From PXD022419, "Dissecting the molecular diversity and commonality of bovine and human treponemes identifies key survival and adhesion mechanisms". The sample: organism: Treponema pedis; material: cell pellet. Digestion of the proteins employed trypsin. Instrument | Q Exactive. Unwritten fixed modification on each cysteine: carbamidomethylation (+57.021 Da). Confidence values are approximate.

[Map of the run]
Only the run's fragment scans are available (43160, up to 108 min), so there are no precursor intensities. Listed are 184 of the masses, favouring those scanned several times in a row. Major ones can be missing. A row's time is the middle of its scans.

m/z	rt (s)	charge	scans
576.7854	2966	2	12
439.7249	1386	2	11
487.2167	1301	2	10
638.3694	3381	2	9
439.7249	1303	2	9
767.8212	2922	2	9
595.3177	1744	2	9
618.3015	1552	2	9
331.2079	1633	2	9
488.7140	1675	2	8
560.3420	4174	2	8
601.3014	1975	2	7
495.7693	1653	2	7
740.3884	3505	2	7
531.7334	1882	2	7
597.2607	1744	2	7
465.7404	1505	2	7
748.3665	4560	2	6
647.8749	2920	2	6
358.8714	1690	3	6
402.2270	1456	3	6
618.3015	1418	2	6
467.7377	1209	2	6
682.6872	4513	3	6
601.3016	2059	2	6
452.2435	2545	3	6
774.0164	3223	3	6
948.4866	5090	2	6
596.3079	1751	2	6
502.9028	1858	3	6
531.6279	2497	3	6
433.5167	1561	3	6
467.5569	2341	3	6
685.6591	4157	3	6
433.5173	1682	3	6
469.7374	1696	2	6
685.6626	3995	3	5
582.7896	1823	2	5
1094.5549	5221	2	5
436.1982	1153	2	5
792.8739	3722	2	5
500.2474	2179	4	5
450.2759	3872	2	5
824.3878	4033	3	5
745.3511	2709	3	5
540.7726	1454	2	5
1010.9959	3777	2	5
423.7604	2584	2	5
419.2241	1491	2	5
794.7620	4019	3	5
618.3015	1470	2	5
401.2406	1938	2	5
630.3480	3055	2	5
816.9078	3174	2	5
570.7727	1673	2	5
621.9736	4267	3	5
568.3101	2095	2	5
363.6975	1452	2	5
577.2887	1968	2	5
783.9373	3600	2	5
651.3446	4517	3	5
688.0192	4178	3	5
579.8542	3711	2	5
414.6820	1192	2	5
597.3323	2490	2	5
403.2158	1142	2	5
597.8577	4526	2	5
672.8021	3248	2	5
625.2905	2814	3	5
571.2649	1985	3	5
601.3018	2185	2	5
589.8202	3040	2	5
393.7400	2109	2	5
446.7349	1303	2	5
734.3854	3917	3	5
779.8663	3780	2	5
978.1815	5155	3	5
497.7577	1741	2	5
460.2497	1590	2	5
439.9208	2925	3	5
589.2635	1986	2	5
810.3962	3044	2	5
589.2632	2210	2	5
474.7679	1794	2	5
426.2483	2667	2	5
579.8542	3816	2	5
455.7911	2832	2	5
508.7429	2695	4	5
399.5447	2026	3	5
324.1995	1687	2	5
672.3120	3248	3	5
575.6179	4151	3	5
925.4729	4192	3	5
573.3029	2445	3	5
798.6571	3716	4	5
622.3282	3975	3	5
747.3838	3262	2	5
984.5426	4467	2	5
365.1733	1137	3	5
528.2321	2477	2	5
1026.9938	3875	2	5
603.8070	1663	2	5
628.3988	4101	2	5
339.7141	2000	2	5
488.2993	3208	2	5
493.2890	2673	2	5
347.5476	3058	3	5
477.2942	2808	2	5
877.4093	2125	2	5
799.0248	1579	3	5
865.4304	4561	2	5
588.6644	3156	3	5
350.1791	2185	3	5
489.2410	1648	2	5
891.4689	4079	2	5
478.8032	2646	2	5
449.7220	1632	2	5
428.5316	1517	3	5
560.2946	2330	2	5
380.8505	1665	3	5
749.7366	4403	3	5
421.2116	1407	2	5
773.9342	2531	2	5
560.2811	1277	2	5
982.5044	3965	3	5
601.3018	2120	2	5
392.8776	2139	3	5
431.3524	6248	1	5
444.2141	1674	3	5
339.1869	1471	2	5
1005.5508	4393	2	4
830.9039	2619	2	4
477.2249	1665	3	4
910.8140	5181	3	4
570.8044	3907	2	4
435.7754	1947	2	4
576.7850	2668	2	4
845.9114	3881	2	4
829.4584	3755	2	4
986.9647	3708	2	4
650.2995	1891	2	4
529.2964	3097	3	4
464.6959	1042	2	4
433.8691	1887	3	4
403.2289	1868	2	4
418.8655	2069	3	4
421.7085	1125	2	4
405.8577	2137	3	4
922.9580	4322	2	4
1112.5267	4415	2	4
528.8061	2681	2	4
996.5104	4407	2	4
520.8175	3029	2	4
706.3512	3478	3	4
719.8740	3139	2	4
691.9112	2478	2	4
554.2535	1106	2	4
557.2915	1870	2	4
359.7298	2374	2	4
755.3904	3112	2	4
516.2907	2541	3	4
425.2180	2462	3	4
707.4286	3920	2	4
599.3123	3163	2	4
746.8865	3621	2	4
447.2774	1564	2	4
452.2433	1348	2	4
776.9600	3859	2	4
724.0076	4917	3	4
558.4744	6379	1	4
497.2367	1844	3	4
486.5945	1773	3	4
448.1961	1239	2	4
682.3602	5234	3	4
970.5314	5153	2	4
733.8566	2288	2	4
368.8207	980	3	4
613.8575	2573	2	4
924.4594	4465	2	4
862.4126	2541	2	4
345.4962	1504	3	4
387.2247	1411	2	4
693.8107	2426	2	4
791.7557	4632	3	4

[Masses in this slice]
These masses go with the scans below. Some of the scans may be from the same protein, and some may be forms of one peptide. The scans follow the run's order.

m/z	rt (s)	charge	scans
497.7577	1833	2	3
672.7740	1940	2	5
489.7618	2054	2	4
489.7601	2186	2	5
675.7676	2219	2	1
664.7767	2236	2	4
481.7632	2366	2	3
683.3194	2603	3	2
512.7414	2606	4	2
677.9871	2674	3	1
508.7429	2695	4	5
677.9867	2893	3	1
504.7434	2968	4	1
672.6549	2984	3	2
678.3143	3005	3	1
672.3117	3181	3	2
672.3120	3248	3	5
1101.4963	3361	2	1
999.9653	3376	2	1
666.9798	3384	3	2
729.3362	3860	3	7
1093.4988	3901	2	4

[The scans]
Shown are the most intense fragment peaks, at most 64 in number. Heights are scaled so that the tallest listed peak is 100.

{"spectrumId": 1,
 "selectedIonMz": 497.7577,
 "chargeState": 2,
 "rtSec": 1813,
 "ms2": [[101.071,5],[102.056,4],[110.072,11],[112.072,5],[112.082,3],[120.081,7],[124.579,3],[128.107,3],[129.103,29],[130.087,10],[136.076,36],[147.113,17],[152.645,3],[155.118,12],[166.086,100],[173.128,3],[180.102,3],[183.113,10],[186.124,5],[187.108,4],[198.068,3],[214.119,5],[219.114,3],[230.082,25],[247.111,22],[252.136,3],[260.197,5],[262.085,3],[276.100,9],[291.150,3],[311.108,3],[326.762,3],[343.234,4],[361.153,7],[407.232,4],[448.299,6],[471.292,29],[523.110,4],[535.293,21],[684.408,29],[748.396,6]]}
Peptide call: VM[+15.9949]NVGAM[+15.9949]IK
Posterior probability: 0.99
Could also be: nothing close
Peaks accounted for: 129.103 y_1-18, 130.087 y_1-17, 147.113 y_1, 183.113 b_2-64, 219.114 a_2, 247.111 b_2, 260.197 y_2, 276.100 int GAM[+15.9949], 343.234 y_3-64, 361.153 b_3, 407.232 y_3, 471.292 y_5-64, 535.293 y_5, 684.408 y_7-64, 748.396 y_7

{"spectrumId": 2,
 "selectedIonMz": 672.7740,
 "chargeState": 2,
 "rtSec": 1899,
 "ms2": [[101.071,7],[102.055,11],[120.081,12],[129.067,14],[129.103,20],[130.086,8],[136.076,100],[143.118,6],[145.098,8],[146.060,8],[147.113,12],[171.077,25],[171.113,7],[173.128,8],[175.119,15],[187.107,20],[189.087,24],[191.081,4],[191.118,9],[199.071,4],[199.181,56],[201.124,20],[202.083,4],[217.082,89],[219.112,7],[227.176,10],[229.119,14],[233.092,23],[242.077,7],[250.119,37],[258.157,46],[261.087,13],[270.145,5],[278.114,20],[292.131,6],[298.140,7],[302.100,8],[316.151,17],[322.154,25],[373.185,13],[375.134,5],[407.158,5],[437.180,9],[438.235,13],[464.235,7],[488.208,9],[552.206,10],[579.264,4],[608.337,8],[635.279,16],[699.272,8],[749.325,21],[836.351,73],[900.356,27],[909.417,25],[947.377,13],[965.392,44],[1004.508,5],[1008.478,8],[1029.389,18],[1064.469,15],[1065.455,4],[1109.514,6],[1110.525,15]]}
Peptide call: TDVESNFDDM[+15.9949]R
Posterior probability: 0.99
Could also be: nothing close
Peaks accounted for: 102.055 immonium E, 120.081 immonium F, 175.119 y_1, 189.087 a_2, 199.071 b_2-18, 217.082 b_2, 258.157 y_2-64, 298.140 b_3-18, 316.151 b_3, 322.154 y_2, 373.185 y_3-64, 407.158 y_6(2+), 437.180 y_3, 488.208 y_4-64, 552.206 y_4, 635.279 y_5-64, 699.272 y_5, 749.325 y_6-64, 836.351 y_7-64, 900.356 y_7, 965.392 y_8-64, 1029.389 y_8, 1064.469 y_9-64
Probable co-eluting peptide: IIYNGEDVTVSDKDSTEK [z=3] - 147.113 y_1, 227.176 b_2, 464.235 y_4, 579.264 y_5, 909.417 y_8, 1008.478 y_9

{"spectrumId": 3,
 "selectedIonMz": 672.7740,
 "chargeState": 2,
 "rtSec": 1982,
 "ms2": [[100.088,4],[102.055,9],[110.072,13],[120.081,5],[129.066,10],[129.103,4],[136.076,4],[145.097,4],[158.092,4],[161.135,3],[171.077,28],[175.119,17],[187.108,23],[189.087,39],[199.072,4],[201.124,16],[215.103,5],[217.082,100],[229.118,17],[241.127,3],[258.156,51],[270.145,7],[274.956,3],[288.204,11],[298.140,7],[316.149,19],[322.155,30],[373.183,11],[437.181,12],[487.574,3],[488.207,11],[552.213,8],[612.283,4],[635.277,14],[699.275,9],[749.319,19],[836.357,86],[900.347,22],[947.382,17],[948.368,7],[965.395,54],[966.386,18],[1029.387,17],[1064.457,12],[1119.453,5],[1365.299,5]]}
The same precursor as scan 2. Shared peaks include scan 2's b_3, y_1, y_2, y_3, y_4, y_5, y_7 and y_8.
Peptide call: TDVESNFDDM[+15.9949]R
Posterior probability: 0.99
Could also be: nothing close
Peaks accounted for: 102.055 immonium E, 120.081 immonium F, 158.092 y_1-17, 175.119 y_1, 189.087 a_2, 199.072 b_2-18, 217.082 b_2, 258.156 y_2-64, 298.140 b_3-18, 316.149 b_3, 322.155 y_2, 373.183 y_3-64, 437.181 y_3, 488.207 y_4-64, 552.213 y_4, 635.277 y_5-64, 699.275 y_5, 749.319 y_6-64, 836.357 y_7-64, 900.347 y_7, 965.395 y_8-64, 1029.387 y_8, 1064.457 y_9-64

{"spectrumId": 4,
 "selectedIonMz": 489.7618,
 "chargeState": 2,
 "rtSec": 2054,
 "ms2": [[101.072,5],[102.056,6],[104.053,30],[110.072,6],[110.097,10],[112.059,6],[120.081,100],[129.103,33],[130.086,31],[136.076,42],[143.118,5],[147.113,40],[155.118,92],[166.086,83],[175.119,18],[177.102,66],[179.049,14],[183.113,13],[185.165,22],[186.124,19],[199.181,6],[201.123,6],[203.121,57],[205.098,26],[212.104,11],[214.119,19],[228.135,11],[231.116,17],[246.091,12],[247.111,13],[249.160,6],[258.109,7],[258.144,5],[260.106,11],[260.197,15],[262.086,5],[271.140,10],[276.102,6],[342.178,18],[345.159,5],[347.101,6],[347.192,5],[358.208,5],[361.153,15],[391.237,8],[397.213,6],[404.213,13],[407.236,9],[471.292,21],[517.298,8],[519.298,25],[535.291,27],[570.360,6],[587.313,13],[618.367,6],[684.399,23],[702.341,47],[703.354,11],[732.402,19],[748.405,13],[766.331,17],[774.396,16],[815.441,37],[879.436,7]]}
Compared with scan 1, the neutral mass is about 15.99 Da lighter. The peaks in common include that scan's b_2, b_3, y_1 and y_2. Moved by the same mass: scan 1's y_3 to 391.237, y_5 to 519.298, y_7 to 732.402.
Peptide call: VM[+15.9949]NVGAMIK
Posterior probability: 0.95
Could also be: nothing close
Peaks accounted for: 104.053 immonium M, 129.103 y_1-18, 130.086 y_1-17, 147.113 y_1, 183.113 b_2-64, 247.111 b_2, 260.197 y_2, 361.153 b_3, 391.237 y_3, 519.298 y_5, 618.367 y_6, 732.402 y_7, 815.441 y_8-64, 879.436 y_8

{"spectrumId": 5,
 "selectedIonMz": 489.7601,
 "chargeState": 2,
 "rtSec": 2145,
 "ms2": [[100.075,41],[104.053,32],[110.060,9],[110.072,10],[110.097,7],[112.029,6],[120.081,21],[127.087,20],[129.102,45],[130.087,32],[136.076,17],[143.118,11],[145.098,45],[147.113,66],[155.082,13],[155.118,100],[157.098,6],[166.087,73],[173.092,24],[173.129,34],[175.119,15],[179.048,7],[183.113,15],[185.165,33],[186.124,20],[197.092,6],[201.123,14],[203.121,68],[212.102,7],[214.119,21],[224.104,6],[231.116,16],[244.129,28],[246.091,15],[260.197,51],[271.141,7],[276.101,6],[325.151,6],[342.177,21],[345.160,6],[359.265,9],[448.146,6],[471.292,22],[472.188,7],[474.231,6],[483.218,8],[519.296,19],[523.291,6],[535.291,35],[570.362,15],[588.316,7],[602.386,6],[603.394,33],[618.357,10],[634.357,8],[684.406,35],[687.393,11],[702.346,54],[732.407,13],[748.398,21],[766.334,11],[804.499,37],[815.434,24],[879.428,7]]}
Compared with scan 1, this peptide measures about 16.00 Da lighter. The peaks in common include scan 1's y_1, y_2, y_5 and y_7. Shifted by that mass: that scan's b_2 to 231.116, b_3 to 345.160.
Peptide call: VMNVGAM[+15.9949]IK
Posterior probability: 0.99
Could also be: nothing close
Peaks accounted for: 104.053 immonium M, 129.102 y_1-18, 130.087 y_1-17, 147.113 y_1, 203.121 a_2, 231.116 b_2, 260.197 y_2, 271.141 int NVG, 276.101 int GAM[+15.9949], 342.177 int NVGA, 345.160 b_3, 471.292 y_5-64, 535.291 y_5, 570.362 y_6-64, 634.357 y_6, 684.406 y_7-64, 748.398 y_7

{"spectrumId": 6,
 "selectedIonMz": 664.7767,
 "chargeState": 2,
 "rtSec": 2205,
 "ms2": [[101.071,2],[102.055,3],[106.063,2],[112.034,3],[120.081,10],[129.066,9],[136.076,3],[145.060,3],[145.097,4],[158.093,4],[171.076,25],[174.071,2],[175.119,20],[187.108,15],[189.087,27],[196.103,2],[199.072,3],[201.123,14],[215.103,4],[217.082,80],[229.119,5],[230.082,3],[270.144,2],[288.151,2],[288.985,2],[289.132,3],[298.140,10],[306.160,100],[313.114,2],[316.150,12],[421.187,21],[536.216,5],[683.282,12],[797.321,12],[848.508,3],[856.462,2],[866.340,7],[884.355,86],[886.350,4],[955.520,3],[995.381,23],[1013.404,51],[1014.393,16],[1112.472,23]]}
Relative to scan 2, the neutral mass is about 15.99 Da lighter. The peaks in common include that scan's b_2, b_3 and y_1. Shifted by that mass: that scan's y_2 to 306.160, y_3 to 421.187, y_4 to 536.216, y_5 to 683.282, y_7 to 884.355.
Peptide call: TDVESNFDDMR
Posterior probability: 0.99
Could also be: nothing close
Peaks accounted for: 102.055 immonium E, 120.081 immonium F, 158.093 y_1-17, 175.119 y_1, 187.108 int DV-28, 189.087 a_2, 199.072 b_2-18, 201.123 int VE-28, 215.103 int DV, 217.082 b_2, 229.119 int VE, 288.151 y_2-18, 289.132 y_2-17, 298.140 b_3-18, 306.160 y_2, 316.150 b_3, 421.187 y_3, 536.216 y_4, 683.282 y_5, 797.321 y_6, 866.340 y_7-18, 884.355 y_7, 995.381 y_8-18, 1013.404 y_8, 1112.472 y_9

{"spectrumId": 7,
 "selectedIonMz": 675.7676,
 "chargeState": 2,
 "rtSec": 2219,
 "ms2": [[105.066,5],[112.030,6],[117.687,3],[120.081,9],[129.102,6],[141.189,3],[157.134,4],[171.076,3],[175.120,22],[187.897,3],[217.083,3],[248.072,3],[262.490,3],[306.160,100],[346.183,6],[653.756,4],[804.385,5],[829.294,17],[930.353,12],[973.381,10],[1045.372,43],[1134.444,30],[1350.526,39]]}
Peptide call: not identified

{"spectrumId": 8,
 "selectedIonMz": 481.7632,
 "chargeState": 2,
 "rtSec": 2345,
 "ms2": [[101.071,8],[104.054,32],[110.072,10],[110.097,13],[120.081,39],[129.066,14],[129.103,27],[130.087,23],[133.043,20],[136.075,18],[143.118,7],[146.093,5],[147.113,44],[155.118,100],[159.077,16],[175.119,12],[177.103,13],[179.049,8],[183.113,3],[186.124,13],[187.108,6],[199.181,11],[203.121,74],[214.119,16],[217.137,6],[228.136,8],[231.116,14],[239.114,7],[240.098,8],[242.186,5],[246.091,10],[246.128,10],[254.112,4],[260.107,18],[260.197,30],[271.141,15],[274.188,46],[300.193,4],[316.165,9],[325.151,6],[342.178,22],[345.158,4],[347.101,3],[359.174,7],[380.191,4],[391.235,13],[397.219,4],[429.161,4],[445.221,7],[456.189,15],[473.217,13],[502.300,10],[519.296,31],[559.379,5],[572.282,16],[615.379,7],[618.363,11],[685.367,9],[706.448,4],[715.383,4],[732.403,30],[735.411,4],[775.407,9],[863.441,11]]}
Compared with scan 5, this peptide measures about 15.99 Da lighter. Shared peaks include scan 5's b_2, b_3, y_1 and y_2. Shifted by that mass: that scan's y_5 to 519.296, y_6 to 618.363, y_7 to 732.403.
Peptide call: VMNVGAMIK
Posterior probability: 0.99
Could also be: nothing close
Peaks accounted for: 104.054 immonium M, 129.103 y_1-18, 130.087 y_1-17, 147.113 y_1, 203.121 a_2, 228.136 int VGA, 231.116 b_2, 242.186 y_2-18, 260.107 int GAM, 260.197 y_2, 271.141 int NVG, 342.178 int NVGA, 345.158 b_3, 359.174 int VGAM, 391.235 y_3, 519.296 y_5, 572.282 b_6, 618.363 y_6, 715.383 y_7-17, 732.403 y_7, 863.441 y_8

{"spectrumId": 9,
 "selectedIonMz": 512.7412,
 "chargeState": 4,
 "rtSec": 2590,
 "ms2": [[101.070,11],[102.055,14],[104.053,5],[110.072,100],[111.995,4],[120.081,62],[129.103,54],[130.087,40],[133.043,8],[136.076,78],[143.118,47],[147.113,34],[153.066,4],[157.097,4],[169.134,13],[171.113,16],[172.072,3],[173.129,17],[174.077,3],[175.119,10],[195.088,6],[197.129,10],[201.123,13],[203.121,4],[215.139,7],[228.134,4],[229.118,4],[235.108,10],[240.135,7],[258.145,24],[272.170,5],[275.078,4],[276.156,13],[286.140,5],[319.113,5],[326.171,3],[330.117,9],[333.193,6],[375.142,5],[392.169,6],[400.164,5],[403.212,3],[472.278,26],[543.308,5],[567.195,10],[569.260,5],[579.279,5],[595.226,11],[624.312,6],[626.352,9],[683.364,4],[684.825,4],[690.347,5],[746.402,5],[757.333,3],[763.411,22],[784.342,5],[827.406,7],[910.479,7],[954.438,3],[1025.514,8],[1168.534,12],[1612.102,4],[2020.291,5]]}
Peptide call: M[+15.9949]NGHYGLGIDFHM[+15.9949]APVEK
Posterior probability: 0.90
Could also be: nothing close
Peaks accounted for: 102.055 immonium E, 104.053 immonium M, 110.072 immonium H, 120.081 immonium F, 129.103 y_1-18, 130.087 y_1-17, 136.076 immonium Y, 143.118 int GL-28, 147.113 y_1, 169.134 int PV-28, 171.113 int GL, 172.072 int NG, 195.088 int GH, 197.129 int PV, 201.123 int ID-28, 228.134 int GLG, 229.118 int ID, 258.145 y_2-18, 276.156 y_2, 286.140 int GID, 319.113 b_3, 326.171 int PVE, 330.117 b_6-17(2+), 392.169 b_4-64, 400.164 int DFH, 472.278 y_4, 543.308 y_5, 626.352 y_6-64, 690.347 y_6, 763.411 y_7-64, 827.406 y_7, 910.479 y_8-64

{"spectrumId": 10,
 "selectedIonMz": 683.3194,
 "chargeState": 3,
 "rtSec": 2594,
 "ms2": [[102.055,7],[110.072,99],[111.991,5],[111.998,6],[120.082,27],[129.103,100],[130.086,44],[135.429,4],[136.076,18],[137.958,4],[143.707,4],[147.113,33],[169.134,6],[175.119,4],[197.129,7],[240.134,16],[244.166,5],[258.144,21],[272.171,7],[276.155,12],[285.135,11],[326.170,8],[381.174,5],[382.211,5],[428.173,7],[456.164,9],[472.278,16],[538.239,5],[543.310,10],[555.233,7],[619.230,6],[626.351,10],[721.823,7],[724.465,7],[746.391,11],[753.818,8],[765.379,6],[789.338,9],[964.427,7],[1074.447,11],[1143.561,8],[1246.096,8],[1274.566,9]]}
The same neutral mass as scan 9, in a different charge state and at about the same time. The peaks in common include scan 9's y_1, y_2, y_4 and y_5.
Peptide call: M[+15.9949]NGHYGLGIDFHM[+15.9949]APVEK
Posterior probability: 0.90
Could also be: nothing close
Peaks accounted for: 102.055 immonium E, 110.072 immonium H, 120.082 immonium F, 129.103 y_1-18, 130.086 y_1-17, 136.076 immonium Y, 147.113 y_1, 169.134 int PV-28, 197.129 int PV, 258.144 y_2-18, 276.155 y_2, 285.135 int FH, 326.170 int PVE, 428.173 a_4, 456.164 b_4, 472.278 y_4, 543.310 y_5, 555.233 b_5-64, 619.230 b_5, 626.351 y_6-64, 789.338 b_7

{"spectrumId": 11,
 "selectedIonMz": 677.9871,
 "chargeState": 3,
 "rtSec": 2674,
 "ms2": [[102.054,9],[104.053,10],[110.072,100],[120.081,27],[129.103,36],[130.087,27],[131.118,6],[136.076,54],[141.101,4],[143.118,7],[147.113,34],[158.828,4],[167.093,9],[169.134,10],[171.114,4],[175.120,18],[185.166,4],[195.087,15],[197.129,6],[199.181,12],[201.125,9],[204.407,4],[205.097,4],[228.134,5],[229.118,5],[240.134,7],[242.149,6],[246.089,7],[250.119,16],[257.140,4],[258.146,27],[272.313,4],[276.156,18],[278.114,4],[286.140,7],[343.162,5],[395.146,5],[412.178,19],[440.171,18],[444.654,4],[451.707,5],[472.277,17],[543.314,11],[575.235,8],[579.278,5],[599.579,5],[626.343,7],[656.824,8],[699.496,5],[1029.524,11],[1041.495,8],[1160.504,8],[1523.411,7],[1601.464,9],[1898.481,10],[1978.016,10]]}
Against scan 9, the neutral mass is about 16.00 Da lighter. The peaks in common include that scan's y_1, y_2, y_4 and y_5.
Peptide call: MNGHYGLGIDFHM[+15.9949]APVEK
Posterior probability: 0.90
Could also be: nothing close
Peaks accounted for: 102.054 immonium E, 104.053 immonium M, 110.072 immonium H, 120.081 immonium F, 129.103 y_1-18, 130.087 y_1-17, 136.076 immonium Y, 143.118 int GL-28, 147.113 y_1, 167.093 int GH-28, 169.134 int PV-28, 171.114 int GL, 195.087 int GH, 197.129 int PV, 201.125 int ID-28, 228.134 int GLG, 229.118 int ID, 246.089 b_2, 258.146 y_2-18, 276.156 y_2, 286.140 int GID, 412.178 a_4, 440.171 b_4, 472.277 y_4, 543.314 y_5

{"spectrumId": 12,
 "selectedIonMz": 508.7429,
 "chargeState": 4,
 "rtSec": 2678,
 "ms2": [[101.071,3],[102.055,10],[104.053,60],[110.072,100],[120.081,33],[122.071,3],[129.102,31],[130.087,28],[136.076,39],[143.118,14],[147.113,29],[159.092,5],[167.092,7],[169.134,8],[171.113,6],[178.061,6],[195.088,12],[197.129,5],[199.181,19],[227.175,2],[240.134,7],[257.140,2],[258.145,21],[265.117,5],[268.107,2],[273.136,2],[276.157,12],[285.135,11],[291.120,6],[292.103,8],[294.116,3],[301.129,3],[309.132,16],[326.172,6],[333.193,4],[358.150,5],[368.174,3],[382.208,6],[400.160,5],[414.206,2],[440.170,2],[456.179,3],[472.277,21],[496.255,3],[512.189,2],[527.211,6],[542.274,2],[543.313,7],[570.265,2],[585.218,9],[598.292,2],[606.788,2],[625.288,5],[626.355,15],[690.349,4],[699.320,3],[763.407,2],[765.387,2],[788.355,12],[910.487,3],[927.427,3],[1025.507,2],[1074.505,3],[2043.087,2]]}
The same neutral mass as scan 11, at another charge and at about the same time. Shared peaks include that scan's b_4, y_1, y_2, y_4 and y_5.
Peptide call: MNGHYGLGIDFHM[+15.9949]APVEK
Posterior probability: 0.90
Could also be: nothing close
Peaks accounted for: 102.055 immonium E, 104.053 immonium M, 110.072 immonium H, 120.081 immonium F, 129.102 y_1-18, 130.087 y_1-17, 136.076 immonium Y, 143.118 int GL-28, 147.113 y_1, 167.092 int GH-28, 169.134 int PV-28, 171.113 int GL, 195.088 int GH, 197.129 int PV, 257.140 int FH-28, 258.145 y_2-18, 273.136 int HY-28, 276.157 y_2, 285.135 int FH, 301.129 int HY, 309.132 int NGH, 326.172 int PVE, 358.150 int GHY, 382.208 y_7-64(2+), 400.160 int DFH, 414.206 y_7(2+), 440.170 b_4, 472.277 y_4, 543.313 y_5, 585.218 b_5-18, 626.355 y_6-64, 690.349 y_6, 763.407 y_7-64, 1025.507 y_9-64

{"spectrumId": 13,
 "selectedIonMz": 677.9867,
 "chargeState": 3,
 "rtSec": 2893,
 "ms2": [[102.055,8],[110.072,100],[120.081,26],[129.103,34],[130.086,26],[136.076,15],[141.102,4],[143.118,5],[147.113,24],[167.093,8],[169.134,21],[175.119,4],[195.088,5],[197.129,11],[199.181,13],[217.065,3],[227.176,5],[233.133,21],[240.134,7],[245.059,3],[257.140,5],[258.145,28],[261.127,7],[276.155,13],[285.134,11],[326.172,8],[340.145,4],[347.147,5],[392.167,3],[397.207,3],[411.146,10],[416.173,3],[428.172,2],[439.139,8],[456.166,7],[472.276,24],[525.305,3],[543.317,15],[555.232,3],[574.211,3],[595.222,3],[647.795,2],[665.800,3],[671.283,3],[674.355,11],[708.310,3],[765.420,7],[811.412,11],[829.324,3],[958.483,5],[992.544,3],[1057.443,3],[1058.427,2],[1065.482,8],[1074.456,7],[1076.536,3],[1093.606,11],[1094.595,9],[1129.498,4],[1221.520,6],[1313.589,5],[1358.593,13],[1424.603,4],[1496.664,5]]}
Same precursor as scan 11, but 4 min later. A modification may sit on another residue here, which would move the fragments between the two sites. Shared peaks include scan 11's y_1, y_2, y_4 and y_5.
Peptide call: M[+15.9949]NGHYGLGIDFHMAPVEK
Posterior probability: 0.90
Could also be: nothing close
Peaks accounted for: 102.055 immonium E, 110.072 immonium H, 120.081 immonium F, 129.103 y_1-18, 130.086 y_1-17, 136.076 immonium Y, 147.113 y_1, 167.093 int GH-28, 169.134 int PV-28, 195.088 int GH, 197.129 int PV, 245.059 b_2-17, 257.140 int FH-28, 258.145 y_2-18, 276.155 y_2, 285.134 int FH, 326.172 int PVE, 340.145 int HMA, 392.167 b_4-64, 397.207 y_7-18(2+), 416.173 int FHM, 428.172 a_4, 439.139 b_4-17, 456.166 b_4, 472.276 y_4, 525.305 y_5-18, 543.317 y_5, 555.232 b_5-64, 671.283 b_12-17(2+), 674.355 y_6, 811.412 y_7, 829.324 b_8-17, 958.483 y_8, 1057.443 b_10-17, 1358.593 b_12, 1496.664 b_14-64

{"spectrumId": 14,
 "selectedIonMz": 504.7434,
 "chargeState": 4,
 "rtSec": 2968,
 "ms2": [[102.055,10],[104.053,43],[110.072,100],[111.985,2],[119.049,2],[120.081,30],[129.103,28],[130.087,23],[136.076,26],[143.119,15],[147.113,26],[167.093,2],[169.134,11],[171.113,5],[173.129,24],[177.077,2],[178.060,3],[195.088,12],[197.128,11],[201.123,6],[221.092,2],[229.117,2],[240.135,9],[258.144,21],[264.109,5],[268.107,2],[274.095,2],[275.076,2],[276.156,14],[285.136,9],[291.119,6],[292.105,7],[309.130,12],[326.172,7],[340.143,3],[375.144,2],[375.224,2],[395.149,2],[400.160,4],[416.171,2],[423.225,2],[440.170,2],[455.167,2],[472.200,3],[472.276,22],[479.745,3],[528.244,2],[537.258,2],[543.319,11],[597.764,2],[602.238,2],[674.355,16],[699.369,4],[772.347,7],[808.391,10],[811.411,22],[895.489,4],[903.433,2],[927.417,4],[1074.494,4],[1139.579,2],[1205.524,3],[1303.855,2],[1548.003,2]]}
Compared with scan 13, the neutral mass is about 15.99 Da lighter. Shared peaks include scan 13's y_1, y_2, y_4, y_5, y_6 and y_7. Shifted by that mass: scan 13's b_4 to 440.170.
Peptide call: MNGHYGLGIDFHMAPVEK
Posterior probability: 0.99
Could also be: nothing close
Peaks accounted for: 102.055 immonium E, 104.053 immonium M, 110.072 immonium H, 120.081 immonium F, 129.103 y_1-18, 130.087 y_1-17, 136.076 immonium Y, 143.119 int GL-28, 147.113 y_1, 167.093 int GH-28, 169.134 int PV-28, 171.113 int GL, 195.088 int GH, 197.128 int PV, 201.123 int ID-28, 221.092 int YG, 229.117 int ID, 258.144 y_2-18, 276.156 y_2, 285.136 int FH, 309.130 int NGH, 326.172 int PVE, 340.143 int HMA, 375.224 y_3, 400.160 int DFH, 440.170 b_4, 472.276 y_4, 479.745 y_8(2+), 537.258 y_9(2+), 543.319 y_5, 674.355 y_6, 811.411 y_7

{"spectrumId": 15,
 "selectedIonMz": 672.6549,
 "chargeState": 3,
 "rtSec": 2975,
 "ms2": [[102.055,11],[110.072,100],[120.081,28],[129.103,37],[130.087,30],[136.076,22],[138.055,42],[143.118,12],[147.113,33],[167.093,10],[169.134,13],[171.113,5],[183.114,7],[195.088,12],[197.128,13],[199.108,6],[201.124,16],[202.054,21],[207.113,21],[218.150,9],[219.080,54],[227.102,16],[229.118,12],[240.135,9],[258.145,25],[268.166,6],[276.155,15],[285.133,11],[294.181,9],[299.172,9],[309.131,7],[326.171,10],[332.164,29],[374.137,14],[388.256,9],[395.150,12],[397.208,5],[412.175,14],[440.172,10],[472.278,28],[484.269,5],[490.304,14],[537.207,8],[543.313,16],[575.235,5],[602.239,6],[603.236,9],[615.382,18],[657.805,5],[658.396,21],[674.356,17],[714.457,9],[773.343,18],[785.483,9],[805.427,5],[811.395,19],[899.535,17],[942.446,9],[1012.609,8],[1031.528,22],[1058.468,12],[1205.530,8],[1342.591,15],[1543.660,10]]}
Same neutral mass as scan 14, at another charge and at about the same time. The peaks in common include scan 14's b_4, y_1, y_2, y_4, y_5 and y_6.
Peptide call: MNGHYGLGIDFHMAPVEK
Posterior probability: 0.99
Could also be: nothing close
Peaks accounted for: 102.055 immonium E, 110.072 immonium H, 120.081 immonium F, 129.103 y_1-18, 130.087 y_1-17, 136.076 immonium Y, 147.113 y_1, 258.145 y_2-18, 268.166 int APV, 276.155 y_2, 309.131 int NGH, 326.171 int PVE, 397.208 y_7-18(2+), 412.175 a_4, 440.172 b_4, 472.278 y_4, 543.313 y_5, 603.236 b_5, 674.356 y_6, 773.343 b_7, 1058.468 b_10, 1205.530 b_11, 1342.591 b_12
Probable co-eluting peptide: AM[+15.9949]LLNAVGGIAVAK [z=2] - 218.150 y_2, 219.080 b_2, 332.164 b_3, 388.256 y_4, 615.382 y_7, 785.483 y_9, 899.535 y_10, 1012.609 y_11

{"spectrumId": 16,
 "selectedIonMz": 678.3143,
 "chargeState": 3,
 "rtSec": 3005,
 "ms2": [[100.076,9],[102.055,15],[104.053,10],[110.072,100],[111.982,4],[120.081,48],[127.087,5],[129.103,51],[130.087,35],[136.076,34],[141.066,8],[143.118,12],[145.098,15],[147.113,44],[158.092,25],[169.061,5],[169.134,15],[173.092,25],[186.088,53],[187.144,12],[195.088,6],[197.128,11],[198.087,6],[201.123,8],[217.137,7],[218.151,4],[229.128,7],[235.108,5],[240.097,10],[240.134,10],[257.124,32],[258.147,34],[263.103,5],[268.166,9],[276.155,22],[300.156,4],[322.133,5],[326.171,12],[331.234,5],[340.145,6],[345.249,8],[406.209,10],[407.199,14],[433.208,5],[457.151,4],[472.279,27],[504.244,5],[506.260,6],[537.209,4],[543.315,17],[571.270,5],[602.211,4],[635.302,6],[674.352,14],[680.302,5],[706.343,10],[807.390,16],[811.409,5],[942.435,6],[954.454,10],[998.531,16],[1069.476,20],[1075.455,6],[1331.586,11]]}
Relative to scan 12, the neutral mass is about 0.98 Da heavier. The peaks in common include scan 12's y_1, y_2, y_4 and y_5.
Peptide call: M[+15.9949]N[+0.9840]GHYGLGIDFHMAPVEK
Posterior probability: 0.85
Could also be: nothing close
Peaks accounted for: 102.055 immonium E, 104.053 immonium M, 110.072 immonium H, 120.081 immonium F, 129.103 y_1-18, 130.087 y_1-17, 136.076 immonium Y, 147.113 y_1, 169.134 int PV-28, 195.088 int GH, 197.128 int PV, 235.108 int DF-28, 258.147 y_2-18, 263.103 int DF, 268.166 int APV, 276.155 y_2, 326.171 int PVE, 340.145 int HMA, 406.209 y_7(2+), 433.208 int GIDF, 457.151 b_4, 472.279 y_4, 543.315 y_5, 602.211 b_5-18, 674.352 y_6, 680.302 b_12(2+), 811.409 y_7, 1075.455 b_10

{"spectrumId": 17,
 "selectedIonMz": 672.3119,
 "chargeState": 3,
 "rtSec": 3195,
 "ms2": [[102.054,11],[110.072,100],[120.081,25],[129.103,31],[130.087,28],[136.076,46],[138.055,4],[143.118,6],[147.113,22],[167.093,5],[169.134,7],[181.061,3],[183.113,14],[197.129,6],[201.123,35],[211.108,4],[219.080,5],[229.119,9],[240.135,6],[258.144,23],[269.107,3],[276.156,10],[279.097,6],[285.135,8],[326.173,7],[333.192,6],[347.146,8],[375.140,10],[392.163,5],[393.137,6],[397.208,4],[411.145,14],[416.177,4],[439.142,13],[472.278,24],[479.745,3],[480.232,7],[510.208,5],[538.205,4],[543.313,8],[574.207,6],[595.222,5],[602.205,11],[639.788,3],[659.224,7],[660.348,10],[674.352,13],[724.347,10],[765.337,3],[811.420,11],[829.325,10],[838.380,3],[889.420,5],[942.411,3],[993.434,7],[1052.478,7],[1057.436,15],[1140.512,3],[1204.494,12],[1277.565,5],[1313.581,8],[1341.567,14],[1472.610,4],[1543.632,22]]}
Relative to scan 13, this peptide measures about 17.02 Da lighter. Recurring here: that scan's y_1, y_2, y_4, y_5, y_6 and y_7. Shifted by that mass: scan 13's b_4 to 439.142, b_12 to 1341.567.
Peptide call: M[+15.9949]N[-17.0265]GHYGLGIDFHMAPVEK
Posterior probability: 0.70
Could also be: nothing close
Peaks accounted for: 102.054 immonium E, 110.072 immonium H, 120.081 immonium F, 129.103 y_1-18, 130.087 y_1-17, 136.076 immonium Y, 147.113 y_1, 169.134 int PV-28, 181.061 b_2-64, 197.129 int PV, 201.123 int ID-28, 229.119 int ID, 258.144 y_2-18, 269.107 int HM, 276.156 y_2, 285.135 int FH, 326.173 int PVE, 375.140 b_4-64, 397.208 y_7-18(2+), 411.145 a_4, 416.177 int FHM, 439.142 b_4, 472.278 y_4, 479.745 y_8(2+), 538.205 b_5-64, 543.313 y_5, 574.207 a_5, 595.222 b_6-64, 602.205 b_5, 659.224 b_6, 674.352 y_6, 765.337 b_8-64, 811.420 y_7, 829.325 b_8, 942.411 b_9, 1057.436 b_10, 1140.512 b_11-64, 1204.494 b_11, 1277.565 b_12-64, 1313.581 a_12, 1341.567 b_12, 1472.610 b_13, 1543.632 b_14

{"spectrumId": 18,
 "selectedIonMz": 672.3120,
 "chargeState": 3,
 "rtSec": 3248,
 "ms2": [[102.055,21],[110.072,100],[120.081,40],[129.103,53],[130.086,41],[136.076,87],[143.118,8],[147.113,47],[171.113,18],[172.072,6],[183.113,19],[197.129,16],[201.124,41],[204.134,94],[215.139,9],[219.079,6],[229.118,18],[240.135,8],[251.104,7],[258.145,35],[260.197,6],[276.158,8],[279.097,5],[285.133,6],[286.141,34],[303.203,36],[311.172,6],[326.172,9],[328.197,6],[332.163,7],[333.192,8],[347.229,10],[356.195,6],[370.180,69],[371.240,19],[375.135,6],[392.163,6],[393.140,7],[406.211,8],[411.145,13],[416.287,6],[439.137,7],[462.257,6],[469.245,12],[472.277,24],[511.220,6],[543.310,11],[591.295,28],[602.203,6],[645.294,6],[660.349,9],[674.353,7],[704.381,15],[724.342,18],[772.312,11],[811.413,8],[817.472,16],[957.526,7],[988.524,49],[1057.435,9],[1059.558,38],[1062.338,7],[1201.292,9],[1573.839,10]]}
Against scan 13, the neutral mass is about 17.02 Da lighter. Recurring here: that scan's y_1, y_2, y_4, y_5, y_6 and y_7. Moved by the same mass: scan 13's b_4 to 439.137.
Peptide call: M[+15.9949]N[-17.0265]GHYGLGIDFHMAPVEK
Posterior probability: 0.70
Could also be: nothing close
Peaks accounted for: 102.055 immonium E, 110.072 immonium H, 120.081 immonium F, 129.103 y_1-18, 130.086 y_1-17, 136.076 immonium Y, 147.113 y_1, 258.145 y_2-18, 276.158 y_2, 286.141 int GID, 326.172 int PVE, 406.211 y_7(2+), 411.145 a_4, 439.137 b_4, 472.277 y_4, 543.310 y_5, 602.203 b_5, 674.353 y_6, 772.312 b_7, 811.413 y_7, 1057.435 b_10

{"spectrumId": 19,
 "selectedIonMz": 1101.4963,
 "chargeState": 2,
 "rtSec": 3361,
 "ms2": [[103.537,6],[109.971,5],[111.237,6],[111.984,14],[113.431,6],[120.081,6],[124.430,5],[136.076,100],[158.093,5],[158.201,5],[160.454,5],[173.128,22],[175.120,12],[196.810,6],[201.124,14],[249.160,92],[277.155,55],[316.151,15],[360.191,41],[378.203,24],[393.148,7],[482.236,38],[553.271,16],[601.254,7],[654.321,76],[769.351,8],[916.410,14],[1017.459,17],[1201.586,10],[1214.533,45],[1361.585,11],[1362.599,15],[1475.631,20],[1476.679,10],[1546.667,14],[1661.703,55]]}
Peptide call: YLTVDANFNM[+15.9949]TFDTAGSYR
Posterior probability: 0.99
Could also be: nothing close
Peaks accounted for: 120.081 immonium F, 136.076 immonium Y, 158.093 y_1-17, 173.128 int TV-28, 175.120 y_1, 201.124 int TV, 249.160 a_2, 277.155 b_2, 316.151 int TVD, 360.191 b_3-18, 378.203 b_3, 482.236 y_4, 553.271 y_5, 654.321 y_6, 769.351 y_7, 916.410 y_8, 1017.459 y_9

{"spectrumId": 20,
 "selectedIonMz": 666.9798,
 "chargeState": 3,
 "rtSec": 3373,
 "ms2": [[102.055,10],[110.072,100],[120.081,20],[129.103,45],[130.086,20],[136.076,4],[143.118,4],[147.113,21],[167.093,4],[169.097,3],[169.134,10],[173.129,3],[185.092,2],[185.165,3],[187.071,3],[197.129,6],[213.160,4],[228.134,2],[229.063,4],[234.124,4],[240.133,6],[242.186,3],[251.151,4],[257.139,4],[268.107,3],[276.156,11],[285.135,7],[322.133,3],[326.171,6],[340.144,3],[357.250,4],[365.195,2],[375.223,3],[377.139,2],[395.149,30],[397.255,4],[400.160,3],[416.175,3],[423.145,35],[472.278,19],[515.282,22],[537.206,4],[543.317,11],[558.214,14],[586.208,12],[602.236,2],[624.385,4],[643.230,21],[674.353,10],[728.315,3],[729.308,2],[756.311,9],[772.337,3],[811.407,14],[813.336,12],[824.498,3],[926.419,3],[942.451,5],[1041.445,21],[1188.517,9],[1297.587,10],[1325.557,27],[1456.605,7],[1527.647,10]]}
Against scan 15, the neutral mass is about 17.03 Da lighter. Shared peaks include that scan's y_1, y_2, y_4, y_5 and y_6. Shifted by that mass: scan 15's b_4 to 423.145, b_5 to 586.208, b_7 to 756.311, b_10 to 1041.445, b_11 to 1188.517.
Peptide call: MN[-17.0265]GHYGLGIDFHMAPVEK
Posterior probability: 0.70
Could also be: nothing close
Peaks accounted for: 102.055 immonium E, 110.072 immonium H, 120.081 immonium F, 129.103 y_1-18, 130.086 y_1-17, 136.076 immonium Y, 147.113 y_1, 169.097 int AP, 169.134 int PV-28, 197.129 int PV, 228.134 int GLG, 229.063 b_2, 257.139 int FH-28, 276.156 y_2, 285.135 int FH, 326.171 int PVE, 340.144 int HMA, 375.223 y_3, 395.149 a_4, 400.160 int DFH, 416.175 int FHM, 423.145 b_4, 472.278 y_4, 543.317 y_5, 558.214 a_5, 586.208 b_5, 643.230 b_6, 674.353 y_6, 728.315 a_7, 756.311 b_7, 811.407 y_7, 813.336 b_8, 926.419 b_9, 1041.445 b_10, 1188.517 b_11, 1325.557 b_12, 1456.605 b_13, 1527.647 b_14

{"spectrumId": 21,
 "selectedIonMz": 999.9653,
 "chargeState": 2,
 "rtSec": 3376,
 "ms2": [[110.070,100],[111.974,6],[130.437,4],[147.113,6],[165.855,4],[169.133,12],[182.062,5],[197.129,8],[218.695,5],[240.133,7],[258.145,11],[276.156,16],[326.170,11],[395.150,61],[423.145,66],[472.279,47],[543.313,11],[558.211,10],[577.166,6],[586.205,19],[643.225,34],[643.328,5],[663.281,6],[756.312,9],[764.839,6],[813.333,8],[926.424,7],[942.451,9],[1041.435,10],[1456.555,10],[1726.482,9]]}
Compared with scan 15, the neutral mass is about 17.03 Da lighter. Recurring here: that scan's y_1, y_2, y_4 and y_5. Moved by the same mass: scan 15's b_4 to 423.145, b_5 to 586.205, b_7 to 756.312, b_10 to 1041.435.
Peptide call: MN[-17.0265]GHYGLGIDFHMAPVEK
Posterior probability: 0.70
Could also be: nothing close
Peaks accounted for: 110.070 immonium H, 147.113 y_1, 169.133 int PV-28, 197.129 int PV, 258.145 y_2-18, 276.156 y_2, 326.170 int PVE, 395.150 a_4, 423.145 b_4, 472.279 y_4, 543.313 y_5, 558.211 a_5, 586.205 b_5, 643.225 b_6, 663.281 b_12(2+), 756.312 b_7, 813.333 b_8, 926.424 b_9, 1041.435 b_10

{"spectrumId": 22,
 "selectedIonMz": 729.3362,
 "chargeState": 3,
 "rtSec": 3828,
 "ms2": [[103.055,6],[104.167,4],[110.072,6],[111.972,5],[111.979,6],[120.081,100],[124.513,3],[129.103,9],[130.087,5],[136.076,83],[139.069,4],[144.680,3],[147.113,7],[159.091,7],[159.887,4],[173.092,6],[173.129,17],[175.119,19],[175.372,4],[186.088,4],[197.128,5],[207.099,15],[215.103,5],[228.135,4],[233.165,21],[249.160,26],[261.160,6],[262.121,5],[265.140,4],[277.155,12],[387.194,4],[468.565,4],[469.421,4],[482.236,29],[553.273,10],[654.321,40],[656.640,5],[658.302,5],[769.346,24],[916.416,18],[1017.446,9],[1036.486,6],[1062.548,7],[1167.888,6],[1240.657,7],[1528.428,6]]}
Relative to scan 19, this peptide measures about 15.99 Da lighter. Recurring here: scan 19's b_2, y_1, y_4, y_5, y_6, y_7 and y_8.
Peptide call: YLTVDANFNMTFDTAGSYR
Posterior probability: 0.90
Could also be: nothing close
Peaks accounted for: 120.081 immonium F, 136.076 immonium Y, 173.092 int TA, 175.119 y_1, 186.088 int AN, 215.103 int VD, 249.160 a_2, 262.121 int NF, 277.155 b_2, 482.236 y_4, 553.273 y_5, 654.321 y_6, 769.346 y_7, 916.416 y_8

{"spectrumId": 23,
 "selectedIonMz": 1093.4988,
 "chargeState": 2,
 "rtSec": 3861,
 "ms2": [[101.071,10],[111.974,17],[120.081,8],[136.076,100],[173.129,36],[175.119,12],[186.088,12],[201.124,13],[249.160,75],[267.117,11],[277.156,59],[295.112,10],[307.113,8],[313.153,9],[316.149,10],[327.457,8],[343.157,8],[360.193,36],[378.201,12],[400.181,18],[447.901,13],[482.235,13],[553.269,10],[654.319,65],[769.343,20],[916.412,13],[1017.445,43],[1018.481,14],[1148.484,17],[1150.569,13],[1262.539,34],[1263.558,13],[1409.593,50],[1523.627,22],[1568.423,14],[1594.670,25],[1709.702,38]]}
The same neutral mass as scan 22, in a different charge state. Shared peaks include scan 22's b_2, y_1, y_4, y_5, y_6, y_7 and y_8.
Peptide call: YLTVDANFNMTFDTAGSYR
Posterior probability: 0.99
Could also be: nothing close
Peaks accounted for: 120.081 immonium F, 136.076 immonium Y, 173.129 int TV-28, 175.119 y_1, 186.088 int AN, 201.124 int TV, 249.160 a_2, 277.156 b_2, 316.149 int TVD, 360.193 b_3-18, 378.201 b_3, 400.181 int VDAN, 482.235 y_4, 553.269 y_5, 654.319 y_6, 769.343 y_7, 916.412 y_8, 1017.445 y_9, 1148.484 y_10, 1262.539 y_11, 1409.593 y_12, 1523.627 y_13, 1594.670 y_14, 1709.702 y_15

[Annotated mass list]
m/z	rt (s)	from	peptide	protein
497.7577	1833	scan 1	VM[+15.9949]NVGAM[+15.9949]IK	Major outer sheath protein (S5ZXI9)
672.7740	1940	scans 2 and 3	TDVESNFDDM[+15.9949]R	Major outer sheath protein (S5ZXI9)
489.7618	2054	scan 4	VM[+15.9949]NVGAMIK	Major outer sheath protein (S5ZXI9)
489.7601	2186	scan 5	VMNVGAM[+15.9949]IK	Major outer sheath protein (S5ZXI9)
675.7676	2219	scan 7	not assigned	-
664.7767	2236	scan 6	TDVESNFDDMR	Major outer sheath protein (S5ZXI9)
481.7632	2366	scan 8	VMNVGAMIK	Major outer sheath protein (S5ZXI9)
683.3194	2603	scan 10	M[+15.9949]NGHYGLGIDFHM[+15.9949]APVEK	Major outer sheath protein (S5ZXI9)
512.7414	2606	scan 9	M[+15.9949]NGHYGLGIDFHM[+15.9949]APVEK	Major outer sheath protein (S5ZXI9)
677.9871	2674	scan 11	MNGHYGLGIDFHM[+15.9949]APVEK	Major outer sheath protein (S5ZXI9)
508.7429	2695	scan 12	MNGHYGLGIDFHM[+15.9949]APVEK	Major outer sheath protein (S5ZXI9)
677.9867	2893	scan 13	M[+15.9949]NGHYGLGIDFHMAPVEK	Major outer sheath protein (S5ZXI9)
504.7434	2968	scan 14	MNGHYGLGIDFHMAPVEK	Major outer sheath protein (S5ZXI9)
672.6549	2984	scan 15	MNGHYGLGIDFHMAPVEK	Major outer sheath protein (S5ZXI9)
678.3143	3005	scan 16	M[+15.9949]N[+0.9840]GHYGLGIDFHMAPVEK	Major outer sheath protein (S5ZXI9)
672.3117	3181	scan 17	M[+15.9949]N[-17.0265]GHYGLGIDFHMAPVEK (uncertain)	Major outer sheath protein (S5ZXI9), if the peptide is right
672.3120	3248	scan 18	M[+15.9949]N[-17.0265]GHYGLGIDFHMAPVEK (uncertain)	Major outer sheath protein (S5ZXI9), if the peptide is right
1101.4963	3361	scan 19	YLTVDANFNM[+15.9949]TFDTAGSYR	Major outer sheath protein (S5ZXI9)
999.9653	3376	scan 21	MN[-17.0265]GHYGLGIDFHMAPVEK (uncertain)	Major outer sheath protein (S5ZXI9), if the peptide is right
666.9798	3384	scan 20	MN[-17.0265]GHYGLGIDFHMAPVEK (uncertain)	Major outer sheath protein (S5ZXI9), if the peptide is right
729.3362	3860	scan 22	YLTVDANFNMTFDTAGSYR	Major outer sheath protein (S5ZXI9)
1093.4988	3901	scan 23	YLTVDANFNMTFDTAGSYR	Major outer sheath protein (S5ZXI9)

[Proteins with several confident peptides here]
- Scans 1, 2, 3, 4, 5, 6, 8, 9, 10, 11, 12, 13, 14, 15, 16, 19, 22 and 23: 4 peptides of Major outer sheath protein (TPE_2758, S5ZXI9, Treponema pedis). These scans cover residues 241-297 of its 553 residues. Scans 17, 18, 20 and 21 may belong here too.